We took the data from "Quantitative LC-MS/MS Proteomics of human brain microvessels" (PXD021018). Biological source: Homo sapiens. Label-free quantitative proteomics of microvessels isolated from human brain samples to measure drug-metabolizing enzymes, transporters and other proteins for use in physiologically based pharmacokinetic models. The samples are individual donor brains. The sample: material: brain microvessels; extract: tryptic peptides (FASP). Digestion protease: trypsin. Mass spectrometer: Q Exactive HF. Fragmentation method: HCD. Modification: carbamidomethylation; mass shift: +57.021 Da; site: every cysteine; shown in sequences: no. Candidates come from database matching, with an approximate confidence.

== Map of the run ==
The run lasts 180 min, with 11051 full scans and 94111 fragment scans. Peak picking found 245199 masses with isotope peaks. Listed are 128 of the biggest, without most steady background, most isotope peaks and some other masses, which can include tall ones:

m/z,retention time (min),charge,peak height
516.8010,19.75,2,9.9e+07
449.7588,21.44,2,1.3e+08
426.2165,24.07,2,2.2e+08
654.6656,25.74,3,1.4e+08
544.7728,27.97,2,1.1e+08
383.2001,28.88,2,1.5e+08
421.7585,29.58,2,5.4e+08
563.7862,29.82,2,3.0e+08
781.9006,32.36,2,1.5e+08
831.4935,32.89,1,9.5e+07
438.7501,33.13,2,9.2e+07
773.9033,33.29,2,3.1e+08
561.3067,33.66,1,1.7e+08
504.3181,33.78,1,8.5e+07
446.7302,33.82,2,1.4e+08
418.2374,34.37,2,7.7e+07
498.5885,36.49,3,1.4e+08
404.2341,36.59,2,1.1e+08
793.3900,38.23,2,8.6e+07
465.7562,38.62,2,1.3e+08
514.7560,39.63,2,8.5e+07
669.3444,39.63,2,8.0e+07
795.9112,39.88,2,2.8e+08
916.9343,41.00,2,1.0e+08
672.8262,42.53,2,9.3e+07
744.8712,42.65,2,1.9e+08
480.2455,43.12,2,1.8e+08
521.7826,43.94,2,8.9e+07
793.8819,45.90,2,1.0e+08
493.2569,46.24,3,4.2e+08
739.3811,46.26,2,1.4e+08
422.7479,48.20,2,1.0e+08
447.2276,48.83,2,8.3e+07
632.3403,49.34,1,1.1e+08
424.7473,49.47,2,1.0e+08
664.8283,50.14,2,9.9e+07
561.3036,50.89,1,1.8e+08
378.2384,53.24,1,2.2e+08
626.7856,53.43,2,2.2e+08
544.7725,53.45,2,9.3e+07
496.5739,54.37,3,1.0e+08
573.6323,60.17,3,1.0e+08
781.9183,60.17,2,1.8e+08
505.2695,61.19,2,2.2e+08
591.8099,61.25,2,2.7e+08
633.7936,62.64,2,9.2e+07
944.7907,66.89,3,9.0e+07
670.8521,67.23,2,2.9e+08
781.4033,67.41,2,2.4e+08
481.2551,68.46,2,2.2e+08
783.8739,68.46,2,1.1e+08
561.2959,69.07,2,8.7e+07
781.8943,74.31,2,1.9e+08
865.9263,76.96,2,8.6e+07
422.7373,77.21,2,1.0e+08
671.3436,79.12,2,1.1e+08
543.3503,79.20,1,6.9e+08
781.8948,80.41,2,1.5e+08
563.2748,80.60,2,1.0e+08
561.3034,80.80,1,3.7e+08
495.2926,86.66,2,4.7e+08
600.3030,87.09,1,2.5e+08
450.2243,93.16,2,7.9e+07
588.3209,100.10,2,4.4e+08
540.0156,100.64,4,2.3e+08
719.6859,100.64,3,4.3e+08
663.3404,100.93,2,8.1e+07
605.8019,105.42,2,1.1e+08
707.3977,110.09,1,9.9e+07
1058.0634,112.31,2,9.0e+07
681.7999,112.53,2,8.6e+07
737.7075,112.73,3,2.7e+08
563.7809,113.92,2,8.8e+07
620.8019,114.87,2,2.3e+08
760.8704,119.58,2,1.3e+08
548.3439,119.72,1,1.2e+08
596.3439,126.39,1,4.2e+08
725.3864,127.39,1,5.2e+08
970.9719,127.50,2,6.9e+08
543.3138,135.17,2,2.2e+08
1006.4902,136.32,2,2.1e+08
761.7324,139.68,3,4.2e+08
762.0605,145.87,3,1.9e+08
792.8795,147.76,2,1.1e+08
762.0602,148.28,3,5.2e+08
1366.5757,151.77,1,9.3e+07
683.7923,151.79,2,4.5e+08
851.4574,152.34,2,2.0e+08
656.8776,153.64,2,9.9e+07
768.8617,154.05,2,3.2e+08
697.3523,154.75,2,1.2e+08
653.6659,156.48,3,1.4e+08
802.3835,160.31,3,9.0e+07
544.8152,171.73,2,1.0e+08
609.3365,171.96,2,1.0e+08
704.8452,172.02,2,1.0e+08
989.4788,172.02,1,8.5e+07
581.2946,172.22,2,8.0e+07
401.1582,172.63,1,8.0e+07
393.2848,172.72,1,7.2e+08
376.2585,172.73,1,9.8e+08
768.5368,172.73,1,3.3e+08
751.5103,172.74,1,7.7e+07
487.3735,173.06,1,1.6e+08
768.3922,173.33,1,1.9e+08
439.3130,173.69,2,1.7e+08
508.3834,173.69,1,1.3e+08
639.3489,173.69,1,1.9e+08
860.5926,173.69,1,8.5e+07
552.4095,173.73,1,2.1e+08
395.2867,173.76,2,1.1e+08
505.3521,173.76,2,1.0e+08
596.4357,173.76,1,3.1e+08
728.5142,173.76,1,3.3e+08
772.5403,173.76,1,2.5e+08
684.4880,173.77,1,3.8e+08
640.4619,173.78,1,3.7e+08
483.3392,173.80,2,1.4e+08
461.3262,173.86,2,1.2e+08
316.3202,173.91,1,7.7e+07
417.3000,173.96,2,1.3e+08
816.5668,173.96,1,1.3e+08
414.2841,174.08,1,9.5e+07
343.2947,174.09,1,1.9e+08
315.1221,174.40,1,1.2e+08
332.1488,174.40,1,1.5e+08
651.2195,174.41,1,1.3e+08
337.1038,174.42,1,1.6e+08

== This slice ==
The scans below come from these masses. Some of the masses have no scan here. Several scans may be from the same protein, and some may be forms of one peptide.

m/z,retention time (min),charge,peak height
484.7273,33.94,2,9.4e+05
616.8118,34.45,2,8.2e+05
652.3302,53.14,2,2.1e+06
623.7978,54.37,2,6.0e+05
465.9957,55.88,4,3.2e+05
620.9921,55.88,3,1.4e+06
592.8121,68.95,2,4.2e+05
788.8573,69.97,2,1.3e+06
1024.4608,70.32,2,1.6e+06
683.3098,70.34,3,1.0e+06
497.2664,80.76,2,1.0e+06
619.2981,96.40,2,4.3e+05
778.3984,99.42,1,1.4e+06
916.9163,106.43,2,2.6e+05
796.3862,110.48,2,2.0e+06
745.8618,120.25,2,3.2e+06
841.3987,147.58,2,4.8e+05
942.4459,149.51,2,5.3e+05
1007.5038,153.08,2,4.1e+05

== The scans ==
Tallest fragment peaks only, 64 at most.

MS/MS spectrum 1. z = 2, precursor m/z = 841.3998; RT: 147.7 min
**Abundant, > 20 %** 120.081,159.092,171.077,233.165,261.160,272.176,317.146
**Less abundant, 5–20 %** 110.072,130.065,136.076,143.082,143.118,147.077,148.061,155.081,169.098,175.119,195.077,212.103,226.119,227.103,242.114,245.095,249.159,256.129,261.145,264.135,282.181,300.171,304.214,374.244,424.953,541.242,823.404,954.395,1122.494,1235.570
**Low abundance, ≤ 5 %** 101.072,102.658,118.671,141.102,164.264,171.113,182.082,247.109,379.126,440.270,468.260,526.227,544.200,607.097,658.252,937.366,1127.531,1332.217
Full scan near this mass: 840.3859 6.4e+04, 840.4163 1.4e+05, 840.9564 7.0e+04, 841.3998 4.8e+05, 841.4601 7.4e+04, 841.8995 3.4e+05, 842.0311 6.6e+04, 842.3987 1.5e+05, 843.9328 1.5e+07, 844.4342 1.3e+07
Fragment annotation: 159.092 Imm-W | 282.181 int(PAL) | 261.145 y2 | 954.395 b9 | 1122.494 b11 | 148.061 y1 | 212.103 b2 | 541.242 int(PM[+15.9949]PQA) | 1235.570 b12 | 195.077 b2-NH3 | 658.252 b6 | 937.366 b9-NH3 | 468.260 int(PALW) | 101.072 Imm-Q
Peptide call: NPSDPM[+15.9949]PQAPALWIE [65%]; alternatively NPSDP[+15.9949]MPQAPALWIE [20%]
The site of the modification is ambiguous.
From: Complement C4-A (C4A, P0C0L4) (or a close relative)

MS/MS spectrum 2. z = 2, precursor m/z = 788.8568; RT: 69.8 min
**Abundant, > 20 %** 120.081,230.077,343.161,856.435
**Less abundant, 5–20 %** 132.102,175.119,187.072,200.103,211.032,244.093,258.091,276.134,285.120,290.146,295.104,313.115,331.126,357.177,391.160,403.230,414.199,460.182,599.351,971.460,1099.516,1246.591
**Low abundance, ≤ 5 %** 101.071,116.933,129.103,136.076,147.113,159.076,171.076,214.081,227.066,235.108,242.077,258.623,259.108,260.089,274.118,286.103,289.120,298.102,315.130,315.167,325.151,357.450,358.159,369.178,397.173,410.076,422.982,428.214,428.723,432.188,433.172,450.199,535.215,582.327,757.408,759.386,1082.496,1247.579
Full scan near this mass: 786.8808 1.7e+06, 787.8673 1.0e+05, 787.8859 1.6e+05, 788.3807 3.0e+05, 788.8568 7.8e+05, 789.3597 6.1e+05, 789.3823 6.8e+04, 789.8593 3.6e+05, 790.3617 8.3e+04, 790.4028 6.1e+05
Fragment annotation: 856.435 y7 | 120.081 Imm-F | 599.351 y5 | 175.119 y1 | 971.460 y8 | 244.093 b3 | 1099.516 y9 | 403.230 y3 | 290.146 y2 | 187.072 b2 | 313.115 b4-H2O | 258.091 int(PC) | 1246.591 y10 | 460.182 b5-H2O | 276.134 int(FQ) | 391.160 int(FQD) | 331.126 b4 | 1082.496 y9-NH3 | 101.071 Imm-Q | 428.723 y7++ | 235.108 int(SF) | 260.089 int(DGS) | 242.077 int(DGS-H2O) | 582.327 y5-NH3 | 759.386 y6 | 159.076 a2
Peptide call: ADGSFQDPCPVLDR [99%]
From: Complement C4-A (C4A, P0C0L4)

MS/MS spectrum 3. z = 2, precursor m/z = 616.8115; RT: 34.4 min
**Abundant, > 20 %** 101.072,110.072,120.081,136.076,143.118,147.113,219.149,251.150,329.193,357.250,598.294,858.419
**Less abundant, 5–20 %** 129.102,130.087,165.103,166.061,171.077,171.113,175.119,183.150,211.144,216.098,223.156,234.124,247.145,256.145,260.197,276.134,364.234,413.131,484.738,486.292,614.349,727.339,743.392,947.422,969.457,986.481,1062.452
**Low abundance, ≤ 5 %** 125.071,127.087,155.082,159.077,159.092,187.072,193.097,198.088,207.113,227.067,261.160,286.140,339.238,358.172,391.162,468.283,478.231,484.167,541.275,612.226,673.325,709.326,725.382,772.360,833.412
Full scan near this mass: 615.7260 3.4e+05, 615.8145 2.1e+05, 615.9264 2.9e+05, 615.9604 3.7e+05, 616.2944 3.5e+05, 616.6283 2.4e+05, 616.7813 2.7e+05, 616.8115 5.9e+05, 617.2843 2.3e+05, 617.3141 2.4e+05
Fragment annotation: 120.081 Imm-F | 357.250 y3 | 219.149 a2 | 147.113 y1 | 858.419 y8 | 101.072 Imm-Q | 614.349 y6 | 986.481 y9 | 129.102 y1-H2O | 969.457 y9-NH3 | 484.738 y9-H2O++ | 130.087 y1-NH3 | 743.392 y7 | 276.134 int(FQ) | 183.150 int(PL-CO) | 247.145 b2 | 260.197 y2 | 486.292 y4 | 211.144 int(PL) | 468.283 y4-H2O | 358.172 b3-NH3 | 187.072 int(EG) | 159.077 int(EG-CO) | 339.238 y3-H2O | 391.162 int(FQD) | 725.382 y7-H2O
Peptide call: VFQDEGAEPLK [99%]
From: Complement C4-A (C4A, P0C0L4) (or a close relative)

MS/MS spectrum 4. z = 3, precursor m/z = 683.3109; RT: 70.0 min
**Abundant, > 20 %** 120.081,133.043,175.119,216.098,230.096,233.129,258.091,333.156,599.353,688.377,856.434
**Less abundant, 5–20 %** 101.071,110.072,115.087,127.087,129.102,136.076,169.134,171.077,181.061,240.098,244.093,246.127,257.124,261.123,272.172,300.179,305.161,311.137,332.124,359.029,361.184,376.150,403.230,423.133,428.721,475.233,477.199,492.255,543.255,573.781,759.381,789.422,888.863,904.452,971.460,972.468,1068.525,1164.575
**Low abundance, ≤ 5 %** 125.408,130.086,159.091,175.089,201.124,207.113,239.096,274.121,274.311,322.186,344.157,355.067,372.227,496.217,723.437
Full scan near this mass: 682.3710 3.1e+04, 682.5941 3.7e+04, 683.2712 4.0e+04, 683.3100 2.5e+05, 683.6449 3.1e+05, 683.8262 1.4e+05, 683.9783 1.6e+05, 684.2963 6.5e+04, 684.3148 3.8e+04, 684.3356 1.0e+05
Against scan 2, this peptide measures about 471.21 Da heavier. The peaks in common include that scan's y1, y3, y5, y6, y7, y7++ and y8.
Fragment annotation: 120.081 Imm-F | 856.434 y7 | 599.353 y5 | 175.119 y1 | 133.043 Imm-C(cam) | 258.091 int(PC) | 216.098 b2 | 230.096 int(PC-CO) | 101.071 Imm-Q | 244.093 int(QD) | 257.124 int(QQ) | 300.179 y5++ | 403.230 y3 | 428.721 y7++ | 759.381 y6 | 972.468 y8 isotope | 971.460 y8 | 543.255 b5 | 344.157 b3
Peptide call: SQQQADGSFQDPCPVLDR [99%]
From: Complement C4-A (C4A, P0C0L4)

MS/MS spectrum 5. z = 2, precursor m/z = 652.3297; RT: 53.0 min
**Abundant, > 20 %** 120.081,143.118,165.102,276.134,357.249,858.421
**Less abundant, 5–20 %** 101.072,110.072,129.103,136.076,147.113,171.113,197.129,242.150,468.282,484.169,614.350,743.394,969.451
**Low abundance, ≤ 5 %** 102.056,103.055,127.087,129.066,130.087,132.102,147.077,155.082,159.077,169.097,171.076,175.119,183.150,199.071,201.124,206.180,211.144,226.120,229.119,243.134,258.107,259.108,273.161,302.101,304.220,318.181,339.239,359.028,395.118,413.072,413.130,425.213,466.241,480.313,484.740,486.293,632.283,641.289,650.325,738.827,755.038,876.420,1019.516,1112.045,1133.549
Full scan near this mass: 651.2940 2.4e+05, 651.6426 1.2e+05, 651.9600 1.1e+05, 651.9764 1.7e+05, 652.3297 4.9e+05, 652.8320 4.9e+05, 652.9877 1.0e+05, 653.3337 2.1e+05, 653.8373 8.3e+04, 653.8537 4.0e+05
Against scan 3, the neutral mass is about 71.04 Da heavier. The peaks in common include that scan's y1, y3, y4, y6, y7 and y8. Moved by the same mass: scan 3's b2 to 318.181 (b3 here).
Fragment annotation: 120.081 Imm-F | 357.249 y3 | 143.118 a2 | 858.421 y8 | 276.134 int(FQ) | 171.113 b2 | 969.451 y9-NH3 | 147.113 y1 | 614.350 y6 | 101.072 Imm-Q | 129.103 y1-H2O | 743.394 y7 | 468.282 y4-H2O | 484.740 y9-H2O++ | 1133.549 y10 | 129.066 int(GA) | 183.150 int(PL-CO) | 130.087 y1-NH3 | 102.056 Imm-E | 318.181 b3 | 258.107 int(EGA) | 486.293 y4 | 339.239 y3-H2O | 302.101 int(DEG) | 211.144 int(PL)
Peptide call: AVFQDEGAEPLK [99%]
From: Complement C4-A (C4A, P0C0L4) (or a close relative)

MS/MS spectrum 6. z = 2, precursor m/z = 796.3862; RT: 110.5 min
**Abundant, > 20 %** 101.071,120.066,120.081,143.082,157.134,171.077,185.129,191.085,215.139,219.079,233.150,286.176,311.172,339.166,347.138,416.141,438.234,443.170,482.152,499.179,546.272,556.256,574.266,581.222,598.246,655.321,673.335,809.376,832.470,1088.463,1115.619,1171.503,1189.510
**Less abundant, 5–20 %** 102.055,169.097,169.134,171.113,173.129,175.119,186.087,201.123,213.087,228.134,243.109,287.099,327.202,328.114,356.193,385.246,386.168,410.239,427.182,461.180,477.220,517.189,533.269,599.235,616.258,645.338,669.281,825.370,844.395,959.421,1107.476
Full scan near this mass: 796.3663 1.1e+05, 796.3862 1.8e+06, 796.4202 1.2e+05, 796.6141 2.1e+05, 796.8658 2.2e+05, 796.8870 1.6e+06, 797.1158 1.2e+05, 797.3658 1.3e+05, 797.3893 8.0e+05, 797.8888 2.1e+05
Fragment annotation: 157.134 int(AL-CO) | 233.150 y2 | 673.335 b7 | 101.071 Imm-Q | 1171.503 b12-H2O | 286.176 y3-H2O | 185.129 int(AL) | 191.085 a2 | 215.139 y2-H2O | 556.256 b6-H2O | 219.079 b2 | 574.266 b6 | 443.170 b5-H2O | 1189.510 b12 | 655.321 b7-H2O | 120.066 y1 | 347.138 b3 | 546.272 a6 | 416.141 int(GNDE) | 1088.463 b11 | 228.134 int(GGL) | 959.421 b10 | 201.123 int(TV) | 186.087 int(QG) | 645.338 a7 | 327.202 int(GGLV) | 356.193 int(QGGL) | 102.055 y1-H2O | 171.113 int(GL) | 243.109 int(QGG) | 461.180 b5 | 844.395 b9 | 173.129 int(TV-CO) | 287.099 int(GND) | 386.168 int(VGND) | 385.246 y4-H2O
Peptide call: SMQGGLVGNDETVALT [99%]
From: Complement C4-A (C4A, P0C0L4) (or a close relative)

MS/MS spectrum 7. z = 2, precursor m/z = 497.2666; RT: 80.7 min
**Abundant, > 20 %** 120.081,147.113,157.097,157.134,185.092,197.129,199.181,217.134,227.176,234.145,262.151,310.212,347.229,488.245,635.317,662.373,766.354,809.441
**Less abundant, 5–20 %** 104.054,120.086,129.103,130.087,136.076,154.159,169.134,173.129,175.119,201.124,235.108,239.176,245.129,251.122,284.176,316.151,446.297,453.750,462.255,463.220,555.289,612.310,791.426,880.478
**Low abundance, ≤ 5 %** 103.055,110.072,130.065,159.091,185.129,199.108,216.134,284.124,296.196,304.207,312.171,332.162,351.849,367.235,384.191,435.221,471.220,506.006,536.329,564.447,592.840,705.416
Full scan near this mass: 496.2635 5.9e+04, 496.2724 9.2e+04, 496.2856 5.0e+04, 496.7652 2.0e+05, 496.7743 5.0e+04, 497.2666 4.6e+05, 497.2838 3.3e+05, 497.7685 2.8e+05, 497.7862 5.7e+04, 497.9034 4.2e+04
Fragment annotation: 120.081 Imm-F | 157.097 a2 | 662.373 y6 | 809.441 y7 | 217.134 int(PF-CO) | 185.092 b2 | 347.229 y3 | 147.113 y1 | 234.145 y2 | 129.103 y1-H2O | 316.151 int(SLD) | 173.129 int(SL-CO) | 130.087 y1-NH3 | 462.255 y4 | 245.129 int(PF) | 463.220 int(FSLD) | 201.124 int(SL) | 453.750 y8++ | 791.426 y7-H2O | 235.108 int(FS) | 332.162 b3 | 216.134 y2-H2O
Peptide call: SPFSLDLSK [99%]
From: Complement C4-A (C4A, P0C0L4) (or a close relative)

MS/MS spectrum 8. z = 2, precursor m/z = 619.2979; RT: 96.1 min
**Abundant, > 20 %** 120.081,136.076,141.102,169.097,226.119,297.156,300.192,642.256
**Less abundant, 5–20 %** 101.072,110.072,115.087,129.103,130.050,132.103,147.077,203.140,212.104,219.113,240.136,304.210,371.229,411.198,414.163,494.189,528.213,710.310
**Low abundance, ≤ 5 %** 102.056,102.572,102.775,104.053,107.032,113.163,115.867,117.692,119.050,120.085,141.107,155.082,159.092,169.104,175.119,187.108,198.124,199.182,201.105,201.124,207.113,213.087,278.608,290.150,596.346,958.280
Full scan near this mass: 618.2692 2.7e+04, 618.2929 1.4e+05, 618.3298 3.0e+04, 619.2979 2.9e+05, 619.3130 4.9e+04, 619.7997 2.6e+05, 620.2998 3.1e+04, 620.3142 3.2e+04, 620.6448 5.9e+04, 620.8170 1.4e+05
Fragment annotation: 300.192 y3 | 642.256 b6 | 297.156 int(PQA) | 203.140 y2 | 414.163 b4 | 132.103 y1 | 240.136 int(APA) | 212.104 b2 | 528.213 int(PSDPM) | 371.229 y4 | 101.072 Imm-Q | 494.189 b5-NH3 | 104.053 Imm-M | 596.346 y6
Peptide call: NPSDPMPQAPAL [99%]
From: Complement C4-A (C4A, P0C0L4) (or a close relative)

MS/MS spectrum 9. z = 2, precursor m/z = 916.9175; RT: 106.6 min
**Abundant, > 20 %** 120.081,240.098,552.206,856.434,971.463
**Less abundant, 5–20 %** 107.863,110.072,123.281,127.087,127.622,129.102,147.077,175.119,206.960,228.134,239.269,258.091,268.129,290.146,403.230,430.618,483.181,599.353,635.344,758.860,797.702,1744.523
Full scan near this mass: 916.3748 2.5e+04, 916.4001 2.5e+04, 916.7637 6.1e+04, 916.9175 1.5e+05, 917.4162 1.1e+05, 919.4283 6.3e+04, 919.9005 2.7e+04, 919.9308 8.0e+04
Compared with scan 4, the neutral mass is about 215.09 Da lighter. Recurring here: that scan's y1, y3, y5, y7 and y8.
Fragment annotation: 856.434 y7 | 120.081 Imm-F | 240.098 b2-NH3 | 971.463 y8 | 599.353 y5 | 403.230 y3 | 175.119 y1 | 290.146 y2 | 258.091 int(PC) | 483.181 b5-NH3
Peptide call: QQADGSFQDPCPVLDR [90%]
From: Complement C4-A (C4A, P0C0L4)

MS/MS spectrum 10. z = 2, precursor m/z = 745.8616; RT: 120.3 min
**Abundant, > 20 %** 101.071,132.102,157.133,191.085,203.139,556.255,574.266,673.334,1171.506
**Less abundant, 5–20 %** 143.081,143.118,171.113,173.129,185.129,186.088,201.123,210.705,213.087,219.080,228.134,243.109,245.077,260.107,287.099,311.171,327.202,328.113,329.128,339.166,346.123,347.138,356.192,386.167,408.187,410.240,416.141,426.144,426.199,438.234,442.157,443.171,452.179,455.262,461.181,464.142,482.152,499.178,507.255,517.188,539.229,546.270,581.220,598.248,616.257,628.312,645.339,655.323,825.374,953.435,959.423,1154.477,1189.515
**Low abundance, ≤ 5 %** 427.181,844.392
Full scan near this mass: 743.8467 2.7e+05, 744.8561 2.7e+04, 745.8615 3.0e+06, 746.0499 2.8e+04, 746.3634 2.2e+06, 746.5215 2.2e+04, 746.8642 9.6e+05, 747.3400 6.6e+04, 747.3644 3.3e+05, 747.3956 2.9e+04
Compared with scan 6, the neutral mass is about 101.05 Da lighter. Shared peaks include scan 6's b2, b3, b5, b6, b7, b9, b10 and b12. Shifted by that mass: that scan's y2 to 132.102 (y1 here).
Fragment annotation: 203.139 y2 | 132.102 y1 | 101.071 Imm-Q | 191.085 a2 | 673.334 b7 | 556.255 b6-H2O | 574.266 b6 | 1171.506 b12-H2O | 171.113 int(GL) | 219.080 b2 | 443.171 b5-H2O | 328.113 int(DET-H2O) | 655.323 b7-H2O | 347.138 b3 | 201.123 int(TV) | 546.270 a6 | 173.129 int(TV-CO) | 143.118 int(GL-CO) | 386.167 int(VGND) | 245.077 int(DE) | 327.202 int(GGLV) | 228.134 int(GGL) | 645.339 a7 | 356.192 int(QGGL) | 346.123 int(DET) | 287.099 int(GND) | 461.181 b5 | 416.141 int(GNDE) | 243.109 int(QGG) | 329.128 b3-H2O | 1189.515 b12 | 186.088 int(QG) | 959.423 b10 | 260.107 int(MQ) | 185.129 y2-H2O | 844.392 b9
Peptide call: SMQGGLVGNDETVAL [99%]
From: Complement C4-A (C4A, P0C0L4) (or a close relative)

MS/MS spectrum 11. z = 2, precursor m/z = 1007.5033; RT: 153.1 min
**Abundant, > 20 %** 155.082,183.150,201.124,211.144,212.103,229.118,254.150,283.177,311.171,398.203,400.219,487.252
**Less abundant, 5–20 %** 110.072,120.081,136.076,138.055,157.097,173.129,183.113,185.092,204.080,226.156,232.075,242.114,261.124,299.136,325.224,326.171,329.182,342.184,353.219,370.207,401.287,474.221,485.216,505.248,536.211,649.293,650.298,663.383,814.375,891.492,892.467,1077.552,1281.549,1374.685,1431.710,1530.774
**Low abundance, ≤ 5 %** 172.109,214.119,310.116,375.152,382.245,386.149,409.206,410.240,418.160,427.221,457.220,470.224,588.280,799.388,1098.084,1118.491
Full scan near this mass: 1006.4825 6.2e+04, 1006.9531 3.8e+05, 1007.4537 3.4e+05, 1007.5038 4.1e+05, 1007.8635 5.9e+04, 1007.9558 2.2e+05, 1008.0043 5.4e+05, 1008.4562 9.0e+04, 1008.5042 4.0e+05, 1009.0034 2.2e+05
Fragment annotation: 400.219 y5 | 311.171 int(PGGV) | 212.103 int(PGG) | 254.150 b3-H2O | 487.252 y6 | 201.124 b2 | 326.171 int(DPL) | 299.136 int(SPGG) | 474.221 b5 | 242.114 int(SPG) | 329.182 int(GALS) | 183.113 b2-H2O | 173.129 a2 | 214.119 int(GGV) | 427.221 int(PLDT) | 375.152 int(TASD) | 799.388 b8
Peptide call: VTASDPLDTLGSEGALSPGGVA [60%]
From: Complement C4-A (C4A, P0C0L4) (or a close relative), if the peptide is right

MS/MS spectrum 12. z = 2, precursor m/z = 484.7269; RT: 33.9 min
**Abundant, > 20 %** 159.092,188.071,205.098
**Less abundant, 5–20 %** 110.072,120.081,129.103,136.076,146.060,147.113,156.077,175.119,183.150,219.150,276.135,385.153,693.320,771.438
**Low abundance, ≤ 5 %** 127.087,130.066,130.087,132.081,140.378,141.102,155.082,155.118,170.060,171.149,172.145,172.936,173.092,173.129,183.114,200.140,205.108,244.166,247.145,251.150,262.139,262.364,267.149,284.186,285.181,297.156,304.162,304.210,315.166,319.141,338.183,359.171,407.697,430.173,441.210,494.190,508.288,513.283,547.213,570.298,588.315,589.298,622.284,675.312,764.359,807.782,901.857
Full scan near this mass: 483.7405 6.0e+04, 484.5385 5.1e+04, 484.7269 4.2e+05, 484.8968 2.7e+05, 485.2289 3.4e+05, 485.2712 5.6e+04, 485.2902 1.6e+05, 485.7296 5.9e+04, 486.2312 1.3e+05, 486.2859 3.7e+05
Fragment annotation: 205.098 y1 | 159.092 Imm-W | 136.076 Imm-Y | 276.135 y2 | 693.320 b7 | 622.284 b6 | 764.359 b8 | 315.166 b3 | 172.145 a2 | 297.156 b3-H2O | 441.210 b5-H2O | 675.312 b7-H2O | 200.140 b2 | 183.114 b2-NH3
Peptide call: KADGSYAAW [99%]
From: Complement C4-A (C4A, P0C0L4) (or a close relative)

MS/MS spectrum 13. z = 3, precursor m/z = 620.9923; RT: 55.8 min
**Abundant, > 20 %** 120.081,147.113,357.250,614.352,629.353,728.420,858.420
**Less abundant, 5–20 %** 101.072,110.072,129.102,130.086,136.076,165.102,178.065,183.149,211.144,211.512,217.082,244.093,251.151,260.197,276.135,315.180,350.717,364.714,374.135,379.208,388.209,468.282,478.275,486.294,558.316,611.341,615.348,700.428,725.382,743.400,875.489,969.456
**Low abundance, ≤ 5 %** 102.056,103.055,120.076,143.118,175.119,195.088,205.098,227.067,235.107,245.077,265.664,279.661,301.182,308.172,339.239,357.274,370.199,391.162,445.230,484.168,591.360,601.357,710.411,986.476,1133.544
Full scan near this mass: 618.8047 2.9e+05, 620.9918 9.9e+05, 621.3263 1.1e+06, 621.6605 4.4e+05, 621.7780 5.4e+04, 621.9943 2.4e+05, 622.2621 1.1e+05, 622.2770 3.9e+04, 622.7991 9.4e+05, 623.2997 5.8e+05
Relative to scan 5, this peptide measures about 557.31 Da heavier. The peaks in common include scan 5's y1, y3, y4, y6, y7, y8 and y10. Shifted by that mass: that scan's b2 to 728.420 (b7 here), b3 to 875.489 (b8 here).
Fragment annotation: 120.081 Imm-F | 357.250 y3 | 629.353 b6 | 728.420 b7 | 858.420 y8 | 147.113 y1 | 614.352 y6 | 110.072 Imm-H | 129.102 y1-H2O | 743.400 y7 | 364.714 b7++ | 183.149 int(PL-CO) | 969.456 y9-NH3 | 276.135 int(FQ) | 260.197 y2 | 700.428 a7 | 379.208 int(HGLA) | 211.144 int(PL) | 130.086 y1-NH3 | 558.316 b5 | 101.072 Imm-Q | 315.180 b6++ | 875.489 b8 | 251.151 b2 | 388.209 b3 | 244.093 int(QD) | 725.382 y7-H2O | 468.282 y4-H2O | 611.341 b6-H2O | 217.082 int(DE-CO) | 486.294 y4 | 308.172 int(HGL) | 227.067 int(DE-H2O) | 339.239 y3-H2O | 102.056 Imm-E | 601.357 a6 | 195.088 int(HG) | 370.199 b3-H2O | 391.162 int(FQD) | 1133.544 y10 | 279.661 b5++ | 986.476 y9 | 445.230 b4 | 710.411 b7-H2O | 245.077 int(DE)
Peptide call: LHHGLAVFQDEGAEPLK [99%]
From: Complement C4-A (C4A, P0C0L4) (or a close relative)

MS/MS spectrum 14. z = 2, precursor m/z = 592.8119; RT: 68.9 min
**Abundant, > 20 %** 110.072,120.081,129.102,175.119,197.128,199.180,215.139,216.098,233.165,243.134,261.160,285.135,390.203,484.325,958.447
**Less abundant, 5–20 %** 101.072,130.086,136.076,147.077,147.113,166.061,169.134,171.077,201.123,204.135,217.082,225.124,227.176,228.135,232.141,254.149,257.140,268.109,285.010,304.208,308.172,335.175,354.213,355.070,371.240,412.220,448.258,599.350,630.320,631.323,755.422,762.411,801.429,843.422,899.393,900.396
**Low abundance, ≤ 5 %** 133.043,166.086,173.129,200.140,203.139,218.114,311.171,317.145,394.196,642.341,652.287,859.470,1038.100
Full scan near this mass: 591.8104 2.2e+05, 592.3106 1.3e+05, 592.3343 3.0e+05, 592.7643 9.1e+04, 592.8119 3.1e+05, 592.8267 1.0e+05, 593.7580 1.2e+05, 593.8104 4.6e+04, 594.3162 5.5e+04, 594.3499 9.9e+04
Fragment annotation: 199.180 a2 | 958.447 y8 | 484.325 y4 | 175.119 y1 | 371.240 y3 | 227.176 b2 | 843.422 y7 | 599.350 y5 | 354.213 y3-NH3
Peptide call: LIDEDDIPVR [99%]
From: Complement C4-A (C4A, P0C0L4) (or a close relative)

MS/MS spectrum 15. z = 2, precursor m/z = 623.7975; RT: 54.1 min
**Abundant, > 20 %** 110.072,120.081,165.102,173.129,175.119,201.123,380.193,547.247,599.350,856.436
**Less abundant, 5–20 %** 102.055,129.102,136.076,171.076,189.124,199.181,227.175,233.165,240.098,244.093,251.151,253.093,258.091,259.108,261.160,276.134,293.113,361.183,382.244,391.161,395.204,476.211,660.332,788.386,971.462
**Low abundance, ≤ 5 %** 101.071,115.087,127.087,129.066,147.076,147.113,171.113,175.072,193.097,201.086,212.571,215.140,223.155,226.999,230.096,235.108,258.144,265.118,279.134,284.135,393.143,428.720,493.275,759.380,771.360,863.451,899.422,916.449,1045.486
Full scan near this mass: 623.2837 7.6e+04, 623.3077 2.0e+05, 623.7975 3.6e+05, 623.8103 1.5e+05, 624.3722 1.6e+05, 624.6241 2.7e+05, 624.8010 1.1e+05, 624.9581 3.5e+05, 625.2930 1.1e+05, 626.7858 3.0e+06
Relative to scan 2, this peptide measures about 330.12 Da lighter. Shared peaks include that scan's y1, y5, y6, y7, y7++ and y8.
Fragment annotation: 120.081 Imm-F | 856.436 y7 | 175.119 y1 | 380.193 y6++ | 599.350 y5 | 276.134 b2 | 391.161 b3 | 259.108 b2-NH3 | 971.462 y8 | 759.380 y6 | 101.071 Imm-Q | 428.720 y7++
Peptide call: FQDPCPVLDR [99%]
From: Complement C4-A (C4A, P0C0L4)

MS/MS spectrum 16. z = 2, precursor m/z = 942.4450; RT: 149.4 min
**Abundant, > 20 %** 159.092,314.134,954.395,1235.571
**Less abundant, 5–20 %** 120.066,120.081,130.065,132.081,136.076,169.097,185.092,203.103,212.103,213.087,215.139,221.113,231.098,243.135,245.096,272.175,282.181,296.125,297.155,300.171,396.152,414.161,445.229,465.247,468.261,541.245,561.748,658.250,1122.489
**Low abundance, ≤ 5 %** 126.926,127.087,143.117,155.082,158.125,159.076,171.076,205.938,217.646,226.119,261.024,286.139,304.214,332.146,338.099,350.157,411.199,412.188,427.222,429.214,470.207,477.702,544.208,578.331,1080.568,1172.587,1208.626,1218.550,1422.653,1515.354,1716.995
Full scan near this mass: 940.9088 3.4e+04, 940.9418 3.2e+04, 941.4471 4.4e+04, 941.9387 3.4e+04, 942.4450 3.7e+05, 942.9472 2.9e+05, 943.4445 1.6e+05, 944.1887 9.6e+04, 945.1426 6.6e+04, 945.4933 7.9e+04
Fragment annotation: 159.092 Imm-W | 1235.571 b12 | 954.395 b9 | 203.103 y2-H2O | 272.175 int(LW-CO) | 221.113 y2 | 120.066 y1 | 245.096 int(PM[+15.9949]) | 300.171 int(LW) | 468.261 int(PALW) | 658.250 b6 | 1122.489 b11 | 169.097 int(AP) | 282.181 int(PAL) | 297.155 int(PQA) | 243.135 int(IE) | 396.152 b4-H2O | 231.098 int(ET) | 185.092 int(PS) | 213.087 int(DP) | 414.161 b4 | 212.103 b2 | 445.229 y4-H2O | 215.139 int(IE-CO) | 465.247 int(PQAPA) | 541.245 int(PM[+15.9949]PQA) | 226.119 int(PQ) | 544.208 int(PSDPM[+15.9949]) | 470.207 int(PM[+15.9949]PQ) | 332.146 y3-H2O | 578.331 int(PQAPAL) | 429.214 int(WIE) | 1218.550 b12-NH3 | 1208.626 y11-H2O | 350.157 y3
Peptide call: NPSDPM[+15.9949]PQAPALWIETT [65%]; alternatively NPSDP[+15.9949]MPQAPALWIETT [35%]
The site of the modification is ambiguous.
From: Complement C4-A (C4A, P0C0L4) (or a close relative)

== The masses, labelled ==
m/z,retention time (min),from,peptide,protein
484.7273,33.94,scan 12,KADGSYAAW,C4A (or a close relative)
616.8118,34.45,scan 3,VFQDEGAEPLK,C4A (or a close relative)
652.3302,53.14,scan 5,AVFQDEGAEPLK,C4A (or a close relative)
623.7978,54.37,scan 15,FQDPCPVLDR,C4A
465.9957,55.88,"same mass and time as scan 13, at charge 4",LHHGLAVFQDEGAEPLK,C4A (or a close relative)
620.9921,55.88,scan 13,LHHGLAVFQDEGAEPLK,C4A (or a close relative)
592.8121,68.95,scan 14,LIDEDDIPVR,C4A (or a close relative)
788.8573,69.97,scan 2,ADGSFQDPCPVLDR,C4A
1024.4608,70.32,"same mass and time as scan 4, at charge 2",SQQQADGSFQDPCPVLDR,C4A
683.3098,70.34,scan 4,SQQQADGSFQDPCPVLDR,C4A
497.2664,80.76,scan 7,SPFSLDLSK,C4A (or a close relative)
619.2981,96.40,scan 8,NPSDPMPQAPAL,C4A (or a close relative)
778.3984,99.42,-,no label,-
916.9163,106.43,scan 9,QQADGSFQDPCPVLDR,C4A
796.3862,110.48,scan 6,SMQGGLVGNDETVALT,C4A (or a close relative)
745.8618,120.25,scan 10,SMQGGLVGNDETVAL,C4A (or a close relative)
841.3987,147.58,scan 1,NPSDPM[+15.9949]PQAPALWIE (site uncertain),C4A (or a close relative)
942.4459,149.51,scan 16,NPSDPM[+15.9949]PQAPALWIETT (site uncertain),C4A (or a close relative)
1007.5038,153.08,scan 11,VTASDPLDTLGSEGALSPGGVA (uncertain),"C4A (or a close relative), if the peptide is right"

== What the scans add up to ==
- Scans 1, 2, 3, 4, 5, 6, 7, 8, 9, 10, 12, 13, 14, 15 and 16: 15 peptides of Complement C4-A (C4A, P0C0L4). These scans cover residues 365-373, 766-775, 1061-1069, 1109-1142, 1149-1165 and 1249-1265 of its 1744 residues. 11 of the peptides could also come from a close relative. Scan 11 may belong here too.